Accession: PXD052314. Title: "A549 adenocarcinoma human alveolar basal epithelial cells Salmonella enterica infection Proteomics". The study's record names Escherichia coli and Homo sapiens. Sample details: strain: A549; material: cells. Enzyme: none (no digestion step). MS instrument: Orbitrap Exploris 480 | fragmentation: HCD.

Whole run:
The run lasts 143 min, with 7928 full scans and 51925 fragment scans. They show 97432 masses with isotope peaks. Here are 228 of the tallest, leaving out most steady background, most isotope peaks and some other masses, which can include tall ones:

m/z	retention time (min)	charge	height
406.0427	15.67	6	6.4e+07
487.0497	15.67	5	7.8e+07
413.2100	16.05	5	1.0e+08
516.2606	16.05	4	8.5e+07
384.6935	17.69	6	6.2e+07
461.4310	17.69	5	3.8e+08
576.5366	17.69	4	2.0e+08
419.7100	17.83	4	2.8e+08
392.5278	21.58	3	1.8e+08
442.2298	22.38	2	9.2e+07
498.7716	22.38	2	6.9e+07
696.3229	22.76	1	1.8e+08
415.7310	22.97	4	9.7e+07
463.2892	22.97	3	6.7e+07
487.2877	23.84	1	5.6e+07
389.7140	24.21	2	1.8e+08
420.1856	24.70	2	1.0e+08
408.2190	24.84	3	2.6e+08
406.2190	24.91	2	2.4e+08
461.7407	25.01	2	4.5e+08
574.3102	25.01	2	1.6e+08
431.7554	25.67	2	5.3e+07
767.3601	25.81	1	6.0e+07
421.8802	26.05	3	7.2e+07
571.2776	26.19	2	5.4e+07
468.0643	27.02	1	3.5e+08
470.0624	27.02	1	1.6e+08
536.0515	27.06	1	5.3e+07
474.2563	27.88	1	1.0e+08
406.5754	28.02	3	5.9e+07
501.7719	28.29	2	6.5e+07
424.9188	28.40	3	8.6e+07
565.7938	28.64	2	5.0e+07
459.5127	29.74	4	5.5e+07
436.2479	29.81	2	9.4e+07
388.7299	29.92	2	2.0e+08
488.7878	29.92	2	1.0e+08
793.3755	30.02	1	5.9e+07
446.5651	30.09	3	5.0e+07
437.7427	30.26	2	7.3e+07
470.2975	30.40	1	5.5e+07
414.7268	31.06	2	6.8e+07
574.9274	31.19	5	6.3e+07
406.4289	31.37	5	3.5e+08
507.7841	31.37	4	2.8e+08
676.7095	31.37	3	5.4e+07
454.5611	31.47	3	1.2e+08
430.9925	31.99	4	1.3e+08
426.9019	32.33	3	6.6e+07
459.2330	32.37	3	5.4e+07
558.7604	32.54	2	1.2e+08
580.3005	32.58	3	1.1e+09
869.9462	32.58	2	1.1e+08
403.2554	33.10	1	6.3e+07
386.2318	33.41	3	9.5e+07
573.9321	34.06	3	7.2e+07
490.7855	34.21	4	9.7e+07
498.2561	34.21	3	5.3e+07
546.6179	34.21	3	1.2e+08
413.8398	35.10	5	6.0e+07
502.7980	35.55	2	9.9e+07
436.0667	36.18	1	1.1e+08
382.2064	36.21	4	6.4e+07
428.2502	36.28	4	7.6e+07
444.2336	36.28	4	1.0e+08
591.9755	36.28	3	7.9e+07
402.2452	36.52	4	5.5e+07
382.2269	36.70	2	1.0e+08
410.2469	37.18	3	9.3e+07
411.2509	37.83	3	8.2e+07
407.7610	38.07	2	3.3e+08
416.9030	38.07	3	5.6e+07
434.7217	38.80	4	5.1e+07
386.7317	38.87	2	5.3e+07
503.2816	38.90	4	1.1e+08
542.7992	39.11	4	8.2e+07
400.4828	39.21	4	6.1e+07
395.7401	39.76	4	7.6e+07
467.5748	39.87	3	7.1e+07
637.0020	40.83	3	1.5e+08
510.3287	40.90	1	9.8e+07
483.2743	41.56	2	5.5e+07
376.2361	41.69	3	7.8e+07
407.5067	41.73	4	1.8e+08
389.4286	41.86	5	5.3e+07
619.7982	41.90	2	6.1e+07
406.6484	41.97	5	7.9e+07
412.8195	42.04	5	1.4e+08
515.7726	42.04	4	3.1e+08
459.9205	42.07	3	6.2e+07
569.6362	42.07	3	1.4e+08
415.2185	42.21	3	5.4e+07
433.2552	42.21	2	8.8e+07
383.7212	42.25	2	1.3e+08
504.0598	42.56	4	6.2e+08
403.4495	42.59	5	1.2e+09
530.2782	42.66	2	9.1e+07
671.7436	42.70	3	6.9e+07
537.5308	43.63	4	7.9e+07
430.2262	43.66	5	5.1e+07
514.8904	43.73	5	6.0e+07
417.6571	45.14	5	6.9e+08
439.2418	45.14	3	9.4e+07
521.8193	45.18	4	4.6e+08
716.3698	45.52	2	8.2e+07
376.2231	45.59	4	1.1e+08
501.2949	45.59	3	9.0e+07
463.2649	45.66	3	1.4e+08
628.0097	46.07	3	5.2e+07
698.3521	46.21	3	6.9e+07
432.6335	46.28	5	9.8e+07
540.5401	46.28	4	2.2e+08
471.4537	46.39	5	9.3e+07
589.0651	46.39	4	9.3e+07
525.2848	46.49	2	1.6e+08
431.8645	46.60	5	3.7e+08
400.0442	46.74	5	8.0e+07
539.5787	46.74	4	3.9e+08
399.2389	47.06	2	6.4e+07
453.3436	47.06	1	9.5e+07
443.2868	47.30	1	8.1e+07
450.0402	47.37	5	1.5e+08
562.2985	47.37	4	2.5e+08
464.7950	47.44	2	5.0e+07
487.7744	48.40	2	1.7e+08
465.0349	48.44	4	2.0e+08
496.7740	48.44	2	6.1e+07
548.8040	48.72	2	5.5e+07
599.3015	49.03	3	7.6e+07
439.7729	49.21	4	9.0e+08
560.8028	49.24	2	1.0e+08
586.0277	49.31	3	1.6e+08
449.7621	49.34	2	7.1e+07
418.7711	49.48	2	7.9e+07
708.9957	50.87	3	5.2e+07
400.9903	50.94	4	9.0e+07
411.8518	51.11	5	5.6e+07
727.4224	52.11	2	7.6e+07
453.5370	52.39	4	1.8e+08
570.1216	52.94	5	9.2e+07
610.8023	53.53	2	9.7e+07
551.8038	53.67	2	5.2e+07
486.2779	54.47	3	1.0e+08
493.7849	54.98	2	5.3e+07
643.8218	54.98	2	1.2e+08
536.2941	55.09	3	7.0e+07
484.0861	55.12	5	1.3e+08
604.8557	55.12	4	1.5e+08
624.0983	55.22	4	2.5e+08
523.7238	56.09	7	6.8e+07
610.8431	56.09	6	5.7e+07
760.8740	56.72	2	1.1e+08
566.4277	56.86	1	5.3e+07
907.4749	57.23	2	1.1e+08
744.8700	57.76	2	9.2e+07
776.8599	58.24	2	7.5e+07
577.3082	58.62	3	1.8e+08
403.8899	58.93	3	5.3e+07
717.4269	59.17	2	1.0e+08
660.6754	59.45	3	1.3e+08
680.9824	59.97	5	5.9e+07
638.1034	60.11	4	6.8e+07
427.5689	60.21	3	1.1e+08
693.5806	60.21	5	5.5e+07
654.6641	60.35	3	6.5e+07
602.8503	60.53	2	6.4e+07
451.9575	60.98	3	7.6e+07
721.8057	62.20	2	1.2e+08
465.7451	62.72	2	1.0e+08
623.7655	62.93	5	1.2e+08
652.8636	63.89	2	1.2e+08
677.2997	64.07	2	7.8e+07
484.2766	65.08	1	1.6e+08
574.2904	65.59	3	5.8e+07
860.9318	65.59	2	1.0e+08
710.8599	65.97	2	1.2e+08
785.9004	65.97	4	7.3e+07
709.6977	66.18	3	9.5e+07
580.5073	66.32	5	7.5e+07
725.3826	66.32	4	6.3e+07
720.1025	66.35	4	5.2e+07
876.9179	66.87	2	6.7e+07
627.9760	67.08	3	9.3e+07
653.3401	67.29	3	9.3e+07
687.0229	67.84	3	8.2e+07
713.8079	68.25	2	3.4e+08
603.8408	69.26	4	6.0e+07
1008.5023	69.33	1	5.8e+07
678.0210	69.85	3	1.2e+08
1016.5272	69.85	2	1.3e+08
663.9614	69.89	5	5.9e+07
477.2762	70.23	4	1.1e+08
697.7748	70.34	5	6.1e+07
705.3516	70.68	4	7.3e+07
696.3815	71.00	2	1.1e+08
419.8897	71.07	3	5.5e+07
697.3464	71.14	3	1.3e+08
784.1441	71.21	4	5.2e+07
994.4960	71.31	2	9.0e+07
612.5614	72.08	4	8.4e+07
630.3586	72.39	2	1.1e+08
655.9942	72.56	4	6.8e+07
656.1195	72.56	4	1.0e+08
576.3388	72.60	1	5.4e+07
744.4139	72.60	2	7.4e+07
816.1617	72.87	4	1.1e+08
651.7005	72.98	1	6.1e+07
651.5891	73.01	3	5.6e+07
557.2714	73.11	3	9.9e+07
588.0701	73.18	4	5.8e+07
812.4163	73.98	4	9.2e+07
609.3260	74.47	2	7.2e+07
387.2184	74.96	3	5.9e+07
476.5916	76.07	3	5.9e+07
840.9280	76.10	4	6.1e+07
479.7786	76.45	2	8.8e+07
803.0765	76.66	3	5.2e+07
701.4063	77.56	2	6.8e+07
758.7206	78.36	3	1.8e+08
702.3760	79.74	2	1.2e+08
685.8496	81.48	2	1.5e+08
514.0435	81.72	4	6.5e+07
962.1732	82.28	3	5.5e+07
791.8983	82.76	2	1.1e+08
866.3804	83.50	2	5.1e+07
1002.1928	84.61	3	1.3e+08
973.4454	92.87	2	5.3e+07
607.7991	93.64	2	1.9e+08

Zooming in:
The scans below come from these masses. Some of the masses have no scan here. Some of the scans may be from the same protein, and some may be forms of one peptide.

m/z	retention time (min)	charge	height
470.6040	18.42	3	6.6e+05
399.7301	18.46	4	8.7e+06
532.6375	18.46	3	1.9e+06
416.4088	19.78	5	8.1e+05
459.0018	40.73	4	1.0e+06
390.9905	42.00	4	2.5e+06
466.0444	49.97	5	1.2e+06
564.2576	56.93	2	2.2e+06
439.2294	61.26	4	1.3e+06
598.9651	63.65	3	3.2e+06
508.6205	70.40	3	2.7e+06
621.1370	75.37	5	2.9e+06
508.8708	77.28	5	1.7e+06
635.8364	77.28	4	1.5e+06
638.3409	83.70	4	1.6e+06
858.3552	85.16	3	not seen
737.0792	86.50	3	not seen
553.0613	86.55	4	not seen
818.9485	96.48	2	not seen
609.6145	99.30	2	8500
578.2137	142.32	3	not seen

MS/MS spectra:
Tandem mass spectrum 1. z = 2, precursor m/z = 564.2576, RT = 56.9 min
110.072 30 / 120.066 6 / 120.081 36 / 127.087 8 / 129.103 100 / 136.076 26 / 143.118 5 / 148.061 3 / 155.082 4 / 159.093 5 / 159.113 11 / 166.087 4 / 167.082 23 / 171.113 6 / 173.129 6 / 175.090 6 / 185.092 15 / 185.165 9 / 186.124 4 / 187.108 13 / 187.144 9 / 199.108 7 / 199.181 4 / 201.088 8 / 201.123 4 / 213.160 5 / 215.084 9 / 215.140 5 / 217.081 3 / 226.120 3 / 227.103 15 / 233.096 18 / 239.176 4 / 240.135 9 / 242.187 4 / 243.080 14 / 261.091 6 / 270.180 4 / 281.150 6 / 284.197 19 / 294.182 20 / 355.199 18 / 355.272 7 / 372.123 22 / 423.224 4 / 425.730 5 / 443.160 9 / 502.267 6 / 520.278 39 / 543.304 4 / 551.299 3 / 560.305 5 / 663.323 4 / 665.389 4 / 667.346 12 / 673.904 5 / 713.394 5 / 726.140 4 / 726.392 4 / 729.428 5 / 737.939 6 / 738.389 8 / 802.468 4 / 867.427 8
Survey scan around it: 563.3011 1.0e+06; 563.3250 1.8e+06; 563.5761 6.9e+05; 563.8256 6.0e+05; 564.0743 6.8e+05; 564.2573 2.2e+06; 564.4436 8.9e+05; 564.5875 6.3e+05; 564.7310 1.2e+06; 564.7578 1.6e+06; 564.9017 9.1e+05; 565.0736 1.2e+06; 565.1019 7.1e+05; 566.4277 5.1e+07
Putative IDs: {"EMEAFPEKF": "high, 99%"}
Annotation: 120.081 imm(F); 166.087 y1; 233.096 a2; 243.080 b2-H2O; 261.091 b2; 294.182 y2; 355.199 int(PEK); 372.123 b3-H2O; 423.224 y3; 443.160 b4-H2O; 502.267 y4-H2O; 520.278 y4; 667.346 y5; 738.389 y6; 867.427 y7

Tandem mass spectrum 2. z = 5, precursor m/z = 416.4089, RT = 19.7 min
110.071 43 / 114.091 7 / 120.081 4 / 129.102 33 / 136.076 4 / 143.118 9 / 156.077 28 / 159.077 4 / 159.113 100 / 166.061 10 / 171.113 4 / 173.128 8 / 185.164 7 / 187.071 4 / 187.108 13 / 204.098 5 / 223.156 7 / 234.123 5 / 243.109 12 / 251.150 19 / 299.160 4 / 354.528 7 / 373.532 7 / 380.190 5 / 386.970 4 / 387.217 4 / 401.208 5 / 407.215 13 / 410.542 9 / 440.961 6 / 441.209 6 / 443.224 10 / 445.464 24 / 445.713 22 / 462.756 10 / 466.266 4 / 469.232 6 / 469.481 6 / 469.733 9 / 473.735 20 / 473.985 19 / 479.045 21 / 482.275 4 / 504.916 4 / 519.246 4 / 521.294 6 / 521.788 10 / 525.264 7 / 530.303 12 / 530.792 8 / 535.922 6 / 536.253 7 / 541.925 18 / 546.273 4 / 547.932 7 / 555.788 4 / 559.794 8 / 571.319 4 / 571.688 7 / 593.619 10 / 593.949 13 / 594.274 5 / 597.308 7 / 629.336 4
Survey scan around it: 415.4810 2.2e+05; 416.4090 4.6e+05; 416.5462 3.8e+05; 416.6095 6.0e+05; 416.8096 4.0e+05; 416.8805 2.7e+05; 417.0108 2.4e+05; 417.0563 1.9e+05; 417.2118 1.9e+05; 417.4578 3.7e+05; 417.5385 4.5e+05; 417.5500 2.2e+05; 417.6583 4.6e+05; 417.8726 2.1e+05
Putative IDs: unassigned

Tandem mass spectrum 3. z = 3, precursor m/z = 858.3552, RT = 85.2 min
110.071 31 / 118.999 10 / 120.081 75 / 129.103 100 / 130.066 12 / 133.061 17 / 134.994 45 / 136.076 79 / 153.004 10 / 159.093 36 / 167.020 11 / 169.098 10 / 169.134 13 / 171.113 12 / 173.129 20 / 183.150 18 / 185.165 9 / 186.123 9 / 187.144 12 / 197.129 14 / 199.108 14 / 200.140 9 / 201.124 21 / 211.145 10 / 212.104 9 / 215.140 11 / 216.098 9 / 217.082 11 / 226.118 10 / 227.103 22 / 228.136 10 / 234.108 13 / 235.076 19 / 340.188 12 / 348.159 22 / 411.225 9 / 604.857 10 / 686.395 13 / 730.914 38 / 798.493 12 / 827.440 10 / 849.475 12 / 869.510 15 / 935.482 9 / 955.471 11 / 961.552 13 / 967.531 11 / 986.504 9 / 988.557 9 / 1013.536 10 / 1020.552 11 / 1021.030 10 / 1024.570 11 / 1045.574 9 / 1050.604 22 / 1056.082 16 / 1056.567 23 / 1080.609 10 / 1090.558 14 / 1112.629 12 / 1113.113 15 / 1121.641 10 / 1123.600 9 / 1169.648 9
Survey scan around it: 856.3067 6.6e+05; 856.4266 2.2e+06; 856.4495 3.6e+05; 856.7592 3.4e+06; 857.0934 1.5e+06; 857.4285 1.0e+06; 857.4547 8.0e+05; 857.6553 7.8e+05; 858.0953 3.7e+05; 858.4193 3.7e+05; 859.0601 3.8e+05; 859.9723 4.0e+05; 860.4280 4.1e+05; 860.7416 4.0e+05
Putative IDs: unassigned

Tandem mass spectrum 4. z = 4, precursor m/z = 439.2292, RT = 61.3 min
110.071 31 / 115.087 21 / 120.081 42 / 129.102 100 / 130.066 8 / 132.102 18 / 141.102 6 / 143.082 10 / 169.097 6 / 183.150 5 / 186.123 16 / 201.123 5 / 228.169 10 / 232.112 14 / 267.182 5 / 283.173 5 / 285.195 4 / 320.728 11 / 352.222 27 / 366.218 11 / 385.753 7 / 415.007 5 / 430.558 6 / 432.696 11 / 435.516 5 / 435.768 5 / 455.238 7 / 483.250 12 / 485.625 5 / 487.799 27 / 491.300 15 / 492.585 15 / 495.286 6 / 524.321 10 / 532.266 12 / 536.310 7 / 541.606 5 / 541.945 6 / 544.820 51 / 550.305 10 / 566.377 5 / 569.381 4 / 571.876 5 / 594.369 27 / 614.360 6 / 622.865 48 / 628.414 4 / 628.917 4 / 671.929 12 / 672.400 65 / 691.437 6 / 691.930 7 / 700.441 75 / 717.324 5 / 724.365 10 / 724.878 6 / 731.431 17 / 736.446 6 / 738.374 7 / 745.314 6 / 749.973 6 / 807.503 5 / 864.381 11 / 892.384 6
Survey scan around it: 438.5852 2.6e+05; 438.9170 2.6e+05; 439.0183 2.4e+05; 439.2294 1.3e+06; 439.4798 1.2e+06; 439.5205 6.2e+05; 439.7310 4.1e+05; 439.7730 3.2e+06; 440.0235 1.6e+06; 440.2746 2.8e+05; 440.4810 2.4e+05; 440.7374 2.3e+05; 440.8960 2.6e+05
Putative IDs: {"LGRVPAHPDSRCWFL": "fairly high, 90%"}
Annotation: 110.071 imm(H); 120.081 imm(F); 132.102 y1; 366.218 b7²⁺; 430.558 b12³⁺; 492.585 b13³⁺; 541.606 b14³⁺; 541.945 b14³⁺ iso1; 566.377 a6; 594.369 b6; 724.365 y5; 731.431 b7; 738.374 b13²⁺; 745.314 int(PDSRCW)

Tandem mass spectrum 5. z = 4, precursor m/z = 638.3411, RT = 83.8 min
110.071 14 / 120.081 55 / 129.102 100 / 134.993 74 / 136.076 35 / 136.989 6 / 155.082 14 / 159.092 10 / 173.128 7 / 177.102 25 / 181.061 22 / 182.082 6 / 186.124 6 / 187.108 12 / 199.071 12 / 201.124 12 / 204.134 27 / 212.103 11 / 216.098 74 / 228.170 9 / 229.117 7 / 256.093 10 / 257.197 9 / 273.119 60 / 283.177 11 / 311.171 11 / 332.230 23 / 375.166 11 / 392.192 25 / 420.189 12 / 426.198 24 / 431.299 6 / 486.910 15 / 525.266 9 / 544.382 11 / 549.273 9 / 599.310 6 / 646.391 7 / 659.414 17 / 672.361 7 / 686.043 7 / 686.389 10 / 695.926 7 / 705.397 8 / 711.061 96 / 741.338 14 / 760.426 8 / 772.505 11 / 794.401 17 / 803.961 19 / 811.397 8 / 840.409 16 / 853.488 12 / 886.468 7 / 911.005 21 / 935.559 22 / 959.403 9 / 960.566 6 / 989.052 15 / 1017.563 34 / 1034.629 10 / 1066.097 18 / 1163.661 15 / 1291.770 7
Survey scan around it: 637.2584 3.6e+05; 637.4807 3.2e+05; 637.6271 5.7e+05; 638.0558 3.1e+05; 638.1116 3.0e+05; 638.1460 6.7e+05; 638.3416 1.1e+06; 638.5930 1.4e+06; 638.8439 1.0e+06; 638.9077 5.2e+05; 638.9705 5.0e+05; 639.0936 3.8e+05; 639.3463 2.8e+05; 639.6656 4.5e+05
Putative IDs: {"SQGFPGGVDVSEVKEVYLDLVKKG": "high, 99%"}
Annotation: 120.081 imm(F); 136.076 imm(Y); 155.082 int(PG); 186.124 y2-H2O; 187.108 y2-NH3; 199.071 b2-NH3; 201.124 int(EV-CO); 204.134 y2; 212.103 int(PGG); 216.098 b2; 228.170 int(VK); 229.117 int(EV); 256.093 b3-NH3; 257.197 int(KK); 273.119 b3; 311.171 int(PGGV); 332.230 y3; 392.192 a4; 420.189 b4; 426.198 int(PGGVD); 431.299 y4; 525.266 int(PGGVDV); 544.382 y5; 646.391 y11²⁺; 659.414 y6; 695.926 y12²⁺; 711.061 y20³⁺; 772.505 y7; 803.961 y14²⁺; 853.488 y15²⁺; 911.005 y16²⁺; 935.559 y8; 989.052 y18²⁺; 1017.563 y19²⁺; 1034.629 y9; 1066.097 y20²⁺; 1163.661 y10; 1291.770 y11

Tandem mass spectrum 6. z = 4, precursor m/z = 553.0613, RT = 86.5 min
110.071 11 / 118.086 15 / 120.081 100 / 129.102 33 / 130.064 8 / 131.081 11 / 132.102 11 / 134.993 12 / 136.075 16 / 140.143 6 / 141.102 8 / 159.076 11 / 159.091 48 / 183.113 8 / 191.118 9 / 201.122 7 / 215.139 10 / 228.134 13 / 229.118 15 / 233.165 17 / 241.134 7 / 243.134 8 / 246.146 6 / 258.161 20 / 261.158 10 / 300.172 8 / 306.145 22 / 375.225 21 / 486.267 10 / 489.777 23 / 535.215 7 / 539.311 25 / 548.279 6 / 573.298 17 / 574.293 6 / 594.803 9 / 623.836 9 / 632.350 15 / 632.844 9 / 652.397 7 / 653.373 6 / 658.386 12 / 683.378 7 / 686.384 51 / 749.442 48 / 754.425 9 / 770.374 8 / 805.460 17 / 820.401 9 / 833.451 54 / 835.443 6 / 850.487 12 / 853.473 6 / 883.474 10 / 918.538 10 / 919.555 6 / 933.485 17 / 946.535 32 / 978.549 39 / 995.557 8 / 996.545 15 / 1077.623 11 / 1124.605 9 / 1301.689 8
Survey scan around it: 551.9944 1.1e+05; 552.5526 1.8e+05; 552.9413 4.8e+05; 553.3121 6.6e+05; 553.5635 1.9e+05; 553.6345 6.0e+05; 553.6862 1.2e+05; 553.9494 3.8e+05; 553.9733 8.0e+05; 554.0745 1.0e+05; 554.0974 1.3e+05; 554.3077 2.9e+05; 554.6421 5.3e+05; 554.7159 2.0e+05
Putative IDs: {"RLTDSLFLWVGATPHLRNL": "high, 99%"}
Annotation: 110.071 imm(H); 120.081 imm(F); 132.102 y1; 159.091 imm(W); 183.113 int(SL-H2O); 201.122 int(SL); 215.139 int(LT); 228.134 y2-H2O; 229.118 y2-NH3; 233.165 int(LF-CO); 246.146 y2; 261.158 int(LF); 300.172 int(LW); 375.225 y6²⁺; 486.267 b4; 489.777 y9²⁺; 539.311 y10²⁺; 573.298 b5; 623.836 y11-NH3²⁺; 632.350 y11²⁺; 652.397 y5; 658.386 a6; 686.384 b6; 749.442 y6; 805.460 a7; 833.451 b7; 850.487 y7; 853.473 y15-H2O²⁺; 918.538 a8; 946.535 b8; 978.549 y9; 1077.623 y10

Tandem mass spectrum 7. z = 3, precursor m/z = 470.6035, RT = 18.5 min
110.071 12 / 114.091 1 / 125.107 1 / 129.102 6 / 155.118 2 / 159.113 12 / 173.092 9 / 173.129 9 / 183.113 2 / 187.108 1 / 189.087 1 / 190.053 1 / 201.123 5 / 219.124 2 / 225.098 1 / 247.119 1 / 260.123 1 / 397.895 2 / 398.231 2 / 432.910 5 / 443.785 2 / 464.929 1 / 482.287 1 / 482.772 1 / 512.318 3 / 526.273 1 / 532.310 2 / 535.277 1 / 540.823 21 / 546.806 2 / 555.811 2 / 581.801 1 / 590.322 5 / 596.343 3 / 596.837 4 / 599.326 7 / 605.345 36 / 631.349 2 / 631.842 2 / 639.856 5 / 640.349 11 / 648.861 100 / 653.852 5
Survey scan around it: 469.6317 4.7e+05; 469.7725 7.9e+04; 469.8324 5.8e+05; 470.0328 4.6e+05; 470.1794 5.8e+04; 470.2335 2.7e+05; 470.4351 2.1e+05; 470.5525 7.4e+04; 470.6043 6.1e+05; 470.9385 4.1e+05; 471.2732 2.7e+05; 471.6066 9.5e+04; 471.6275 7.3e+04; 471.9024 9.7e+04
Putative IDs: {"LSEGHQRTVRKV": "fairly high, 90%"}
Annotation: 110.071 imm(H); 173.129 a2; 183.113 b2-H2O; 201.123 b2; 432.910 y11³⁺; 443.785 y7²⁺; 464.929 prec-NH3³⁺; 512.318 y8²⁺; 532.310 y9-NH3²⁺; 540.823 y9²⁺; 596.343 y10-H2O²⁺; 596.837 y10-NH3²⁺; 605.345 y10²⁺; 639.856 y11-H2O²⁺; 640.349 y11-NH3²⁺; 648.861 y11²⁺

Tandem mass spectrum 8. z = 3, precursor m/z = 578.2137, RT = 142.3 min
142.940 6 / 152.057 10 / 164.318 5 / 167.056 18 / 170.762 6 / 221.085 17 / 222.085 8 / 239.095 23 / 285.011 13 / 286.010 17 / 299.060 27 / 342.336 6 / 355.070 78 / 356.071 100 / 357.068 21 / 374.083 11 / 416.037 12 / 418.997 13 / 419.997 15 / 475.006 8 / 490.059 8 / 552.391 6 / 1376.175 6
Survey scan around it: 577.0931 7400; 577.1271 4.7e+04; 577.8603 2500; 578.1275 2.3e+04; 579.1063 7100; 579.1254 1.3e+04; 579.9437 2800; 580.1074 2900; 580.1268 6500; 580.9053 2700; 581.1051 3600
Putative IDs: no peptide assigned

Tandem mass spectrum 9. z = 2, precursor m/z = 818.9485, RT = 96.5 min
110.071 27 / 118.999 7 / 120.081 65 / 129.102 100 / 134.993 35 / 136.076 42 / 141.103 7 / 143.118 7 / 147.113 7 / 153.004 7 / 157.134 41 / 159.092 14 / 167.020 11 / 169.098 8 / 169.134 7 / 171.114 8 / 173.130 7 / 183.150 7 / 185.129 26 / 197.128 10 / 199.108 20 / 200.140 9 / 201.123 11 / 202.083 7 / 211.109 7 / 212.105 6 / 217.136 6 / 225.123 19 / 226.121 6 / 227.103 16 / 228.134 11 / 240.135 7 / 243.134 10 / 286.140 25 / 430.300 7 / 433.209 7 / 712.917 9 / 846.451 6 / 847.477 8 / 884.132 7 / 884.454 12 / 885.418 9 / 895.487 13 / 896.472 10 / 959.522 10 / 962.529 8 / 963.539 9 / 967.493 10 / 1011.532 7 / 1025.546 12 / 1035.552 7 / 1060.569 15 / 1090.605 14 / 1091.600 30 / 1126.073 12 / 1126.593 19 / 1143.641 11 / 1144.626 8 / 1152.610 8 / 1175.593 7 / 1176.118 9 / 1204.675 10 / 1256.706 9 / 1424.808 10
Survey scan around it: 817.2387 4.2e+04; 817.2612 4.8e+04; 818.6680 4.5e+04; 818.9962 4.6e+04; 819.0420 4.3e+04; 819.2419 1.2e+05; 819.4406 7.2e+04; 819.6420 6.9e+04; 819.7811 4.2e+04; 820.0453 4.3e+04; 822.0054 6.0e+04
Putative IDs: no reliable match

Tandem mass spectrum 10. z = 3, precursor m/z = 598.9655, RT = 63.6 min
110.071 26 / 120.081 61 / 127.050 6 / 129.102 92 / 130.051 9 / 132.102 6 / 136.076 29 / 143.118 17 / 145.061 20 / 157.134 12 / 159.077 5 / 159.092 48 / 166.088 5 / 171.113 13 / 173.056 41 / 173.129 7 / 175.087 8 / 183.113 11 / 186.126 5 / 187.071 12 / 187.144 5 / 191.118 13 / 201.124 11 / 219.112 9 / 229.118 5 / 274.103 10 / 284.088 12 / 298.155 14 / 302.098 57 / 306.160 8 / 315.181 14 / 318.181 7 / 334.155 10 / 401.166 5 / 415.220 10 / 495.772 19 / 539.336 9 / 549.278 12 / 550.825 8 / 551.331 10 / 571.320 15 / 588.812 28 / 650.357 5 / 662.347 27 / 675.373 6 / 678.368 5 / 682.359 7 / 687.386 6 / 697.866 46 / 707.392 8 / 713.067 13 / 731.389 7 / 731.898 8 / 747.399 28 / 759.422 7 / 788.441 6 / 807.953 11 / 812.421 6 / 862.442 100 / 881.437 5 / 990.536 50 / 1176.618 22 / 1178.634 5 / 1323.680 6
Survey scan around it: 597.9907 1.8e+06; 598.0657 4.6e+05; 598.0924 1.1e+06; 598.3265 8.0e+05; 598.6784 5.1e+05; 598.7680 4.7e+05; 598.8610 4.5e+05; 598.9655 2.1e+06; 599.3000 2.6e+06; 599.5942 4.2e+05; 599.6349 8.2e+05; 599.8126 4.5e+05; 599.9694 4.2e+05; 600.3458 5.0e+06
Putative IDs: {"DGEVAFWKYQRPEGL": "high, 99%"}
Annotation: 120.081 imm(F); 132.102 y1; 136.076 imm(Y); 145.061 a2; 159.077 int(GE-CO); 159.092 imm(W); 171.113 y2-H2O; 173.056 b2; 187.071 int(GE); 191.118 int(AF-CO); 201.124 int(EV-CO); 219.112 int(AF); 229.118 int(EV); 274.103 a3; 284.088 b3-H2O; 302.098 b3; 306.160 int(FW-CO); 315.181 int(WK); 318.181 int(VAF); 334.155 int(FW); 401.166 b4; 415.220 y4; 495.772 y8²⁺; 571.320 y5; 588.812 y9²⁺; 662.347 y10²⁺; 682.359 y6-NH3; 697.866 y11²⁺; 747.399 y12²⁺; 862.442 y7; 990.536 y8; 1176.618 y9; 1323.680 y10

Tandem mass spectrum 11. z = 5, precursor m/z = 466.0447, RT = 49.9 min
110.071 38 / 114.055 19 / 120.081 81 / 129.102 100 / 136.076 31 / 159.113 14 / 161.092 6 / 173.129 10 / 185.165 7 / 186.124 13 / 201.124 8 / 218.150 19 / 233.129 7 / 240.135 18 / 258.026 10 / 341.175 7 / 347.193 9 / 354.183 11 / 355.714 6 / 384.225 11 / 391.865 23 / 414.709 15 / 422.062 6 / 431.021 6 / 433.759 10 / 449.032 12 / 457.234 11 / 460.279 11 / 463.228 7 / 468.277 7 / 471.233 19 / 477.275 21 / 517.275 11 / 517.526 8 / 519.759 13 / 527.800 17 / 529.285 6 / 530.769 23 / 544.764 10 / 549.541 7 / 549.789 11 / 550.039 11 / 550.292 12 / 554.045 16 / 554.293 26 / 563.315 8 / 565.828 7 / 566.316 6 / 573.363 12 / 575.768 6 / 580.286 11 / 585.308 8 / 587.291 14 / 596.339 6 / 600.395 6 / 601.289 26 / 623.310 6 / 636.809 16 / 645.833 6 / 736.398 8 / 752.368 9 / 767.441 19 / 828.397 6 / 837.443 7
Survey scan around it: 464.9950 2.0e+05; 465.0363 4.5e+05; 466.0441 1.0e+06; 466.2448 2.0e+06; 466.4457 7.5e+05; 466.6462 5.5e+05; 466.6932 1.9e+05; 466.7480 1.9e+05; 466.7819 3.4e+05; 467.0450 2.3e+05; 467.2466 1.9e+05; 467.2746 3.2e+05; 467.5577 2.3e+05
Putative IDs: {"(ac)-AFGKSHRDPYATSVGHLIEKA": "high, 99%"}
Annotation: 110.071 imm(H); 114.055 b1; 120.081 imm(F); 136.076 imm(Y); 186.124 int(GK); 201.124 y2-NH3; 218.150 y2; 233.129 a2; 347.193 y3; 355.714 y6²⁺; 384.225 y7²⁺; 433.759 y8²⁺; 460.279 y4; 471.233 b8²⁺; 477.275 y9²⁺; 519.759 b9²⁺; 527.800 y10²⁺; 563.315 y11²⁺; 573.363 y5; 601.289 b10²⁺; 636.809 b11²⁺; 767.441 y7

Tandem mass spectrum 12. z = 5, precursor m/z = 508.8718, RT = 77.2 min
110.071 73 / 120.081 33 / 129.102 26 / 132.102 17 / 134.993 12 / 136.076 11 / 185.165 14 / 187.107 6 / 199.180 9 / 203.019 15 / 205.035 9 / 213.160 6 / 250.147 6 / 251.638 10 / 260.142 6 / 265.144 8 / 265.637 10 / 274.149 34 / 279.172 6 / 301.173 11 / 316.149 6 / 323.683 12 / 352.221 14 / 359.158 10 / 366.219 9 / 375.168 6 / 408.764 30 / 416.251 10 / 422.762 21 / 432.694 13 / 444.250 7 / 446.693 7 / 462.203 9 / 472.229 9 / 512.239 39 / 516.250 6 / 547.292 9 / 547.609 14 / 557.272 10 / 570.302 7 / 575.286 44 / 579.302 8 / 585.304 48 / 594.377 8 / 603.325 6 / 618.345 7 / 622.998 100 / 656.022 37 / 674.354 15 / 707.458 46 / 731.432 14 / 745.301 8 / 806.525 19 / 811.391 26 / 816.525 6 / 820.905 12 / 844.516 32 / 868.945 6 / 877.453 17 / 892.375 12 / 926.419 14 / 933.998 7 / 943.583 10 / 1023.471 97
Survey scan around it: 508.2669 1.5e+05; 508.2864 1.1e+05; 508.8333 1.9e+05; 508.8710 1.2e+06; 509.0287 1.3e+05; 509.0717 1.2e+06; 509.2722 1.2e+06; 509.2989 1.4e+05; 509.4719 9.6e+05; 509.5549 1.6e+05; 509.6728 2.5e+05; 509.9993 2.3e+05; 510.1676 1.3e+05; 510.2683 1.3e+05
Putative IDs: {"MKDSLVLLGRVPAHPDSRCWFL": "high, 99%"}
Annotation: 110.071 imm(H); 120.081 imm(F); 132.102 y1; 185.165 int(LV-CO); 213.160 int(LV); 260.142 b2; 279.172 y2; 316.149 int(DSL); 375.168 b3; 462.203 b4; 512.239 y8²⁺; 547.292 a5; 547.609 y14³⁺; 557.272 b5-H2O; 575.286 b5; 585.304 y15³⁺; 622.998 y16³⁺; 656.022 y17³⁺; 674.354 b6; 811.391 y6; 820.905 y14²⁺; 868.945 y15-NH3²⁺; 877.453 y15²⁺; 926.419 y7; 933.998 y16²⁺; 1023.471 y8

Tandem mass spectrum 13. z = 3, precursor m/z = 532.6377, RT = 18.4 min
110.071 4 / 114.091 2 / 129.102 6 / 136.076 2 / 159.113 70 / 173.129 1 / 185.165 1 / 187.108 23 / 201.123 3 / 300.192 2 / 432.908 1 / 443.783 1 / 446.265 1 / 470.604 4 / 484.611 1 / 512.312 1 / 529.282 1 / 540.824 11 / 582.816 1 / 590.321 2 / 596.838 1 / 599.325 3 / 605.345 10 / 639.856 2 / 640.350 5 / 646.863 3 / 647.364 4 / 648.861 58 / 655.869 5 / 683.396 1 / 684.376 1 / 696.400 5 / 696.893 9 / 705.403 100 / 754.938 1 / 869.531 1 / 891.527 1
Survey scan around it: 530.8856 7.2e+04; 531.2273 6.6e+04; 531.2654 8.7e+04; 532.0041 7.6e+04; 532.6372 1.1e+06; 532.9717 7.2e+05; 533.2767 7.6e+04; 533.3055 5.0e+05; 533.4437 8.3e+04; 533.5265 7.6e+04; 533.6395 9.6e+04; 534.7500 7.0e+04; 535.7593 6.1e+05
Relative to scan 7, the neutral mass is about 186.10 Da heavier. The peaks in common include scan 7's y7²⁺, y8²⁺, y9²⁺, y10²⁺, y11²⁺ and y11³⁺.
Putative IDs: {"SVLSEGHQRTVRKV": "high, 99%"}
Annotation: 110.071 imm(H); 159.113 a2; 173.129 int(LS-CO); 187.108 b2; 201.123 int(LS); 300.192 b3; 432.908 y11³⁺; 443.783 y7²⁺; 470.604 y12³⁺; 512.312 y8²⁺; 540.824 y9²⁺; 605.345 y10²⁺; 639.856 y11-H2O²⁺; 640.350 y11-NH3²⁺; 648.861 y11²⁺; 696.400 y12-H2O²⁺; 696.893 y12-NH3²⁺; 705.403 y12²⁺; 754.938 y13²⁺; 869.531 y7-NH3

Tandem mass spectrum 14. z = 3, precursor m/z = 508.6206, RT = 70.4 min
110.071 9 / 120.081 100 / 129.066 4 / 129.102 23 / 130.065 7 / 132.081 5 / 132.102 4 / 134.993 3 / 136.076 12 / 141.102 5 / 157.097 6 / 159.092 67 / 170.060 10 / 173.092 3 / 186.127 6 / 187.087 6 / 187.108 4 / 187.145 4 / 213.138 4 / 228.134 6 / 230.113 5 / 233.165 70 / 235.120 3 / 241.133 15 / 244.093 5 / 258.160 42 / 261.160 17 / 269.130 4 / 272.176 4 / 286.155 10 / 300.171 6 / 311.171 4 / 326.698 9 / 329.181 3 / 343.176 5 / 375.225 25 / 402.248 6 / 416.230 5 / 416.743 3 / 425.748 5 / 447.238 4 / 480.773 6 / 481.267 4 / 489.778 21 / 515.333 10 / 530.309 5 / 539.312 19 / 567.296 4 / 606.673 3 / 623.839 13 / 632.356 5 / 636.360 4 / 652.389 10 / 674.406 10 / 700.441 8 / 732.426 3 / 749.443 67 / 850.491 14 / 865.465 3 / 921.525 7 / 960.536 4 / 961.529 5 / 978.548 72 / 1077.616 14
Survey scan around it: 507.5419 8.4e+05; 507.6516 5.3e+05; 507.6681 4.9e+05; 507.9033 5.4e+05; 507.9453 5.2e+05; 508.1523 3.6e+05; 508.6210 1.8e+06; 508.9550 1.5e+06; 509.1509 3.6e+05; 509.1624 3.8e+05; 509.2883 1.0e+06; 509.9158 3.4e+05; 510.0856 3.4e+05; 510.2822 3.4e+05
Relative to scan 6, the neutral mass is about 685.38 Da lighter. Recurring here: that scan's y6, y6²⁺, y7, y9, y9²⁺, y10, y10²⁺ and y11²⁺. Moved by the same mass: that scan's b8 to 261.160 (b2 here).
Putative IDs: {"FLWVGATPHLRNL": "high, 99%"}
Annotation: 110.071 imm(H); 120.081 imm(F); 129.066 int(GA); 129.102 int(VG-CO); 132.102 y1; 157.097 int(VG); 159.092 imm(W); 173.092 int(AT); 228.134 y2-H2O; 230.113 int(GAT); 233.165 a2; 235.120 int(PH); 258.160 int(WV-CO); 261.160 b2; 272.176 int(LW-CO); 286.155 int(WV); 300.171 int(LW); 326.698 y5²⁺; 329.181 int(VGAT); 343.176 int(WVG); 375.225 y6²⁺; 402.248 y3; 416.743 y7-H2O²⁺; 425.748 y7²⁺; 447.238 b3; 480.773 y9-H2O²⁺; 481.267 y9-NH3²⁺; 489.778 y9²⁺; 515.333 y4; 530.309 y10-H2O²⁺; 539.312 y10²⁺; 623.839 y11-NH3²⁺; 632.356 y11²⁺; 652.389 y5; 749.443 y6; 850.491 y7; 921.525 y8; 960.536 y9-H2O; 961.529 y9-NH3; 978.548 y9; 1077.616 y10

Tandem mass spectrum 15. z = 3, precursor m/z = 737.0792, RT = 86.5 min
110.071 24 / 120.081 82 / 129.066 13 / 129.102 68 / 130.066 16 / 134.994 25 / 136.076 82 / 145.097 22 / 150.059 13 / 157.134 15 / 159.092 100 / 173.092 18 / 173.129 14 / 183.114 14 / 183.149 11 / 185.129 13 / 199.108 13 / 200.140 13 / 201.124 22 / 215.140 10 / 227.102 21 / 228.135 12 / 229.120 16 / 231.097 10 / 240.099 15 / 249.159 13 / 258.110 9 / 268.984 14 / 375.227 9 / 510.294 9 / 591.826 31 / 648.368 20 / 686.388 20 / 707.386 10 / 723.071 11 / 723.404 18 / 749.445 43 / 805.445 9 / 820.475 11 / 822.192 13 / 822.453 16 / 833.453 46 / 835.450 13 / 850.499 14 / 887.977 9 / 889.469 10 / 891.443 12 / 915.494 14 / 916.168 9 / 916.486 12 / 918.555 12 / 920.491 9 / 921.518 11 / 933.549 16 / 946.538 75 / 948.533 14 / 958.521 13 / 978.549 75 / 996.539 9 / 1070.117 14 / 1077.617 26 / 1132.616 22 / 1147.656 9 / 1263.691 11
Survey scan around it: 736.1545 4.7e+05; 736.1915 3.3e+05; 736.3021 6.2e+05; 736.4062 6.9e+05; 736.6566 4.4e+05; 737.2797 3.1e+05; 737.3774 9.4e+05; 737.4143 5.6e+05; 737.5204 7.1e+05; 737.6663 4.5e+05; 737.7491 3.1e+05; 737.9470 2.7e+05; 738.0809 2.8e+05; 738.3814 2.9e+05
The same neutral mass as scan 6, at another charge and at about the same time. Shared peaks include that scan's b6, b7, b8, y6, y6²⁺, y7, y9 and y10.
Putative IDs: {"RLTDSLFLWVGATPHLRNL": "fairly high, 90%"}
Annotation: 110.071 imm(H); 120.081 imm(F); 129.066 int(GA); 145.097 int(AT-CO); 159.092 imm(W); 173.092 int(AT); 173.129 int(SL-CO); 183.114 int(SL-H2O); 199.108 int(TP); 201.124 int(SL); 215.140 int(LT); 228.135 y2-H2O; 229.120 y2-NH3; 375.227 y6²⁺; 686.388 b6; 749.445 y6; 833.453 b7; 850.499 y7; 921.518 y8; 946.538 b8; 978.549 y9; 1077.617 y10; 1132.616 b9; 1263.691 y11

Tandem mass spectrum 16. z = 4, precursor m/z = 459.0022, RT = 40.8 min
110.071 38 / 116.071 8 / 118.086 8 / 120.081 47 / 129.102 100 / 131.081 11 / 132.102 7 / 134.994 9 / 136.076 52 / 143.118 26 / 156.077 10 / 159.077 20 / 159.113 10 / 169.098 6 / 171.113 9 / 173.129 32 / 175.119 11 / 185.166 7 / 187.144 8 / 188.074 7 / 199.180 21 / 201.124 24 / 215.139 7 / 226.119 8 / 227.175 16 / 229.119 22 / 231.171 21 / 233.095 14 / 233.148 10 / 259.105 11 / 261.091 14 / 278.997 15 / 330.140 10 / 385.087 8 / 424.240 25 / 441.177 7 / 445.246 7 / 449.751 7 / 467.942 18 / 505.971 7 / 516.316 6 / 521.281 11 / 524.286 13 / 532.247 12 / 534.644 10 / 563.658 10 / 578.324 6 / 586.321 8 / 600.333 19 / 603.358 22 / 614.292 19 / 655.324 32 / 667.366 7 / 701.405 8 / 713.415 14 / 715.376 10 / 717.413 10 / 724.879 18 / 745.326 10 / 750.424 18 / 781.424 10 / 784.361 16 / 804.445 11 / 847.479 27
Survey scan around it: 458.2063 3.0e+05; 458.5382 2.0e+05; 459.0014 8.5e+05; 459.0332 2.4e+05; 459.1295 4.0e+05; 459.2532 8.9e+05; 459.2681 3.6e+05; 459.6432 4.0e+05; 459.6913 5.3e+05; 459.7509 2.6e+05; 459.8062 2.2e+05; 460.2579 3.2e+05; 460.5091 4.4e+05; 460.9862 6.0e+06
Putative IDs: {"TGLIDKTQEPFSVRNK": "high, 99%"}
Annotation: 120.081 imm(F); 129.102 y1-H2O; 131.081 y2²⁺; 159.077 b2; 424.240 y7²⁺; 445.246 y11³⁺; 521.281 y13³⁺; 603.358 y5; 667.366 y11²⁺; 724.879 y12²⁺; 750.424 y6; 781.424 y13²⁺; 847.479 y7

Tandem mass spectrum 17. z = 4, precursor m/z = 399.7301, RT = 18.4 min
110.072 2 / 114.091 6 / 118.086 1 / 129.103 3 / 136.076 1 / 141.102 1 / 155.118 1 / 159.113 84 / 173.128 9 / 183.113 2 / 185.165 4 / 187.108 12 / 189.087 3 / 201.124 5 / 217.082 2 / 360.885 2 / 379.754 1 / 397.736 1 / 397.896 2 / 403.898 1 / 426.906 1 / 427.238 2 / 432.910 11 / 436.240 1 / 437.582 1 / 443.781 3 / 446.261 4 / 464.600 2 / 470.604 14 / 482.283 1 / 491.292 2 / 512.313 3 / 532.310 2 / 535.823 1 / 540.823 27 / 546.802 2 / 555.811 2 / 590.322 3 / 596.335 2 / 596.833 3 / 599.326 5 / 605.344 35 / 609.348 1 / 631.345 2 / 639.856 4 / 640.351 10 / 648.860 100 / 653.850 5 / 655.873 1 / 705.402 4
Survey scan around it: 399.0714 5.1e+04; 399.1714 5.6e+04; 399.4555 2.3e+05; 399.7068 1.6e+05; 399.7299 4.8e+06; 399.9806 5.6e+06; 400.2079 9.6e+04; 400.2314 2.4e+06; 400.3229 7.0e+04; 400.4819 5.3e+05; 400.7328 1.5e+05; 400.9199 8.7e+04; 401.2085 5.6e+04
The same neutral mass as scan 13, at another charge and at about the same time. Shared peaks include scan 13's y7²⁺, y8²⁺, y9²⁺, y10²⁺, y11²⁺, y11³⁺, y12²⁺ and y12³⁺.
Putative IDs: {"SVLSEGHQRTVRKV": "high, 99%"}
Annotation: 110.072 imm(H); 118.086 y1; 159.113 a2; 173.128 int(LS-CO); 183.113 int(LS-H2O); 187.108 b2; 189.087 int(SE-CO); 201.124 int(LS); 217.082 int(SE); 360.885 y9³⁺; 379.754 y6²⁺; 403.898 y10³⁺; 432.910 y11³⁺; 443.781 y7²⁺; 470.604 y12³⁺; 512.313 y8²⁺; 532.310 y9-NH3²⁺; 540.823 y9²⁺; 596.335 y10-H2O²⁺; 596.833 y10-NH3²⁺; 605.344 y10²⁺; 639.856 y11-H2O²⁺; 640.351 y11-NH3²⁺; 648.860 y11²⁺; 705.402 y12²⁺

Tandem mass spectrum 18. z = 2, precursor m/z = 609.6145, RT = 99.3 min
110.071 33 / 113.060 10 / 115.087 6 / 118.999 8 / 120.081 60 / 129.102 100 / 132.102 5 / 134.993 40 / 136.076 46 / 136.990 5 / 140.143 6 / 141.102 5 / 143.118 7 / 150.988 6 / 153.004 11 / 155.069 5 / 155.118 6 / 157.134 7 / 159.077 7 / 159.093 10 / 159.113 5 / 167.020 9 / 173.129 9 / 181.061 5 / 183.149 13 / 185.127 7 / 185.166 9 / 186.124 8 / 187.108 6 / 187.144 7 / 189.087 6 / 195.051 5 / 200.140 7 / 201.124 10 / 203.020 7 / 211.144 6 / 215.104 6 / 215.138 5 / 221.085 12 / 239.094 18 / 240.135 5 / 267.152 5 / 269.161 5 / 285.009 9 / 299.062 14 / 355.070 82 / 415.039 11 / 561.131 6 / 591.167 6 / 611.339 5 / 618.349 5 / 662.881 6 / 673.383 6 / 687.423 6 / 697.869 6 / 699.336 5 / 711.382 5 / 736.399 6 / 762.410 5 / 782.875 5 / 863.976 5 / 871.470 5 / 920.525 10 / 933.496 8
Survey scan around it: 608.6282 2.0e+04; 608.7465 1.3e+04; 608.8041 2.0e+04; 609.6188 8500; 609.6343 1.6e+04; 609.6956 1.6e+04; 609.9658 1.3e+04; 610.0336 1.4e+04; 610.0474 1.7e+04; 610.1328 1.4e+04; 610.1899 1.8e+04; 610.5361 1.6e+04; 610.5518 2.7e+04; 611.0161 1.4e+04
Putative IDs: no confident match

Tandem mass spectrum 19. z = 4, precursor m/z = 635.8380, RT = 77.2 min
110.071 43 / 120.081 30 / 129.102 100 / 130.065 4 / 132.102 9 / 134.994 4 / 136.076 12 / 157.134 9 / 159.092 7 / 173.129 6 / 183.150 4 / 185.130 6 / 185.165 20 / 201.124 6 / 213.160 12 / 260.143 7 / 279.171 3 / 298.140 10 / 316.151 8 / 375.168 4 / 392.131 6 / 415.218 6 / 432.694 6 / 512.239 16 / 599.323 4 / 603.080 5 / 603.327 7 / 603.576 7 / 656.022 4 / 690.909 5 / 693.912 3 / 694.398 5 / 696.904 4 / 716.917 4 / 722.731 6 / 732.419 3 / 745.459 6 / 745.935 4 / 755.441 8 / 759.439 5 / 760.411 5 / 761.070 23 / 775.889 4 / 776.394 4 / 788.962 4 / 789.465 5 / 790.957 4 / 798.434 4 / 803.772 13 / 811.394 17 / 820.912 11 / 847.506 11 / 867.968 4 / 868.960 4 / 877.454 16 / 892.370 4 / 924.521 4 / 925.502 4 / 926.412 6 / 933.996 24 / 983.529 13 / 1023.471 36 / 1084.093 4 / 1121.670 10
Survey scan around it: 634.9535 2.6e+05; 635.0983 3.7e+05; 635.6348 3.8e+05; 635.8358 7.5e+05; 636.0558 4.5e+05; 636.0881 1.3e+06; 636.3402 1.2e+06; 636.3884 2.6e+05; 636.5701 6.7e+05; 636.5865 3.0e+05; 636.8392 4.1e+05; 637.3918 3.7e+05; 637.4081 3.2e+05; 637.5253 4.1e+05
The same neutral mass as scan 12, in a different charge state and at about the same time. The peaks in common include that scan's y6, y7, y8, y8²⁺, y14²⁺, y15²⁺, y16²⁺ and y17³⁺.
Putative IDs: {"MKDSLVLLGRVPAHPDSRCWFL": "high, 99%"}
Annotation: 110.071 imm(H); 120.081 imm(F); 132.102 y1; 159.092 imm(W); 173.129 int(SL-CO); 185.165 int(LV-CO); 201.124 int(SL); 213.160 int(LV); 260.143 b2; 279.171 y2; 298.140 int(DSL-H2O); 316.151 int(DSL); 375.168 b3; 415.218 int(DSLV); 512.239 y8²⁺; 603.080 y21⁴⁺; 603.327 y21⁴⁺ iso1; 603.576 y21⁴⁺ iso2; 656.022 y17³⁺; 690.909 b13²⁺; 722.731 y19³⁺; 759.439 b14²⁺; 761.070 y20³⁺; 803.772 y21³⁺; 811.394 y6; 820.912 y14²⁺; 877.454 y15²⁺; 926.412 y7; 933.996 y16²⁺; 983.529 y17²⁺; 1023.471 y8

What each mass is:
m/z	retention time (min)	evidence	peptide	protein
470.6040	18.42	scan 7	LSEGHQRTVRKV	CIAO1
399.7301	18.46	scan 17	SVLSEGHQRTVRKV	CIAO1
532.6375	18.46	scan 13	SVLSEGHQRTVRKV	CIAO1
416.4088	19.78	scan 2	unknown	-
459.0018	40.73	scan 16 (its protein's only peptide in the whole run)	TGLIDKTQEPFSVRNK	RNGTT (rests on one peptide)
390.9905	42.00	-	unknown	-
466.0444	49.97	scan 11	(ac)-AFGKSHRDPYATSVGHLIEKA	TOM1L1
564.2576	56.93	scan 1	EMEAFPEKF	PSMG4
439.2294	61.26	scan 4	LGRVPAHPDSRCWFL	CIAO1
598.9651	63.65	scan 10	DGEVAFWKYQRPEGL	CIAO1
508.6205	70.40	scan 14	FLWVGATPHLRNL	PSMG4
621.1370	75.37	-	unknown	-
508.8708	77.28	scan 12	MKDSLVLLGRVPAHPDSRCWFL	CIAO1
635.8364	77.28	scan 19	MKDSLVLLGRVPAHPDSRCWFL	CIAO1
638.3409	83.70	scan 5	SQGFPGGVDVSEVKEVYLDLVKKG	TOM1L1
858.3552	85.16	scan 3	unknown	-
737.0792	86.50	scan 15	RLTDSLFLWVGATPHLRNL	PSMG4
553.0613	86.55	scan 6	RLTDSLFLWVGATPHLRNL	PSMG4
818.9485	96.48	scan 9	unknown	-
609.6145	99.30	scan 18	unknown	-
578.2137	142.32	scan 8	unknown	-

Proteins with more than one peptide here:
- Scans 1, 6, 14 and 15: 3 peptides of Proteasome assembly chaperone 4 (PSMG4, Q5JS54). These scans cover residues 32-50 and 115-123 of its 123 residues.
- Scans 4, 7, 10, 12, 13, 17 and 19: 5 peptides of Probable cytosolic iron-sulfur protein assembly protein CIAO1 (CIAO1, O76071). These scans cover residues 1-22, 54-67 and 325-339 of its 339 residues.
- Scans 5 and 11: 2 peptides of TOM1-like protein 1 (TOM1L1, O75674). These scans cover residues 2-22 and 127-150 of its 476 residues.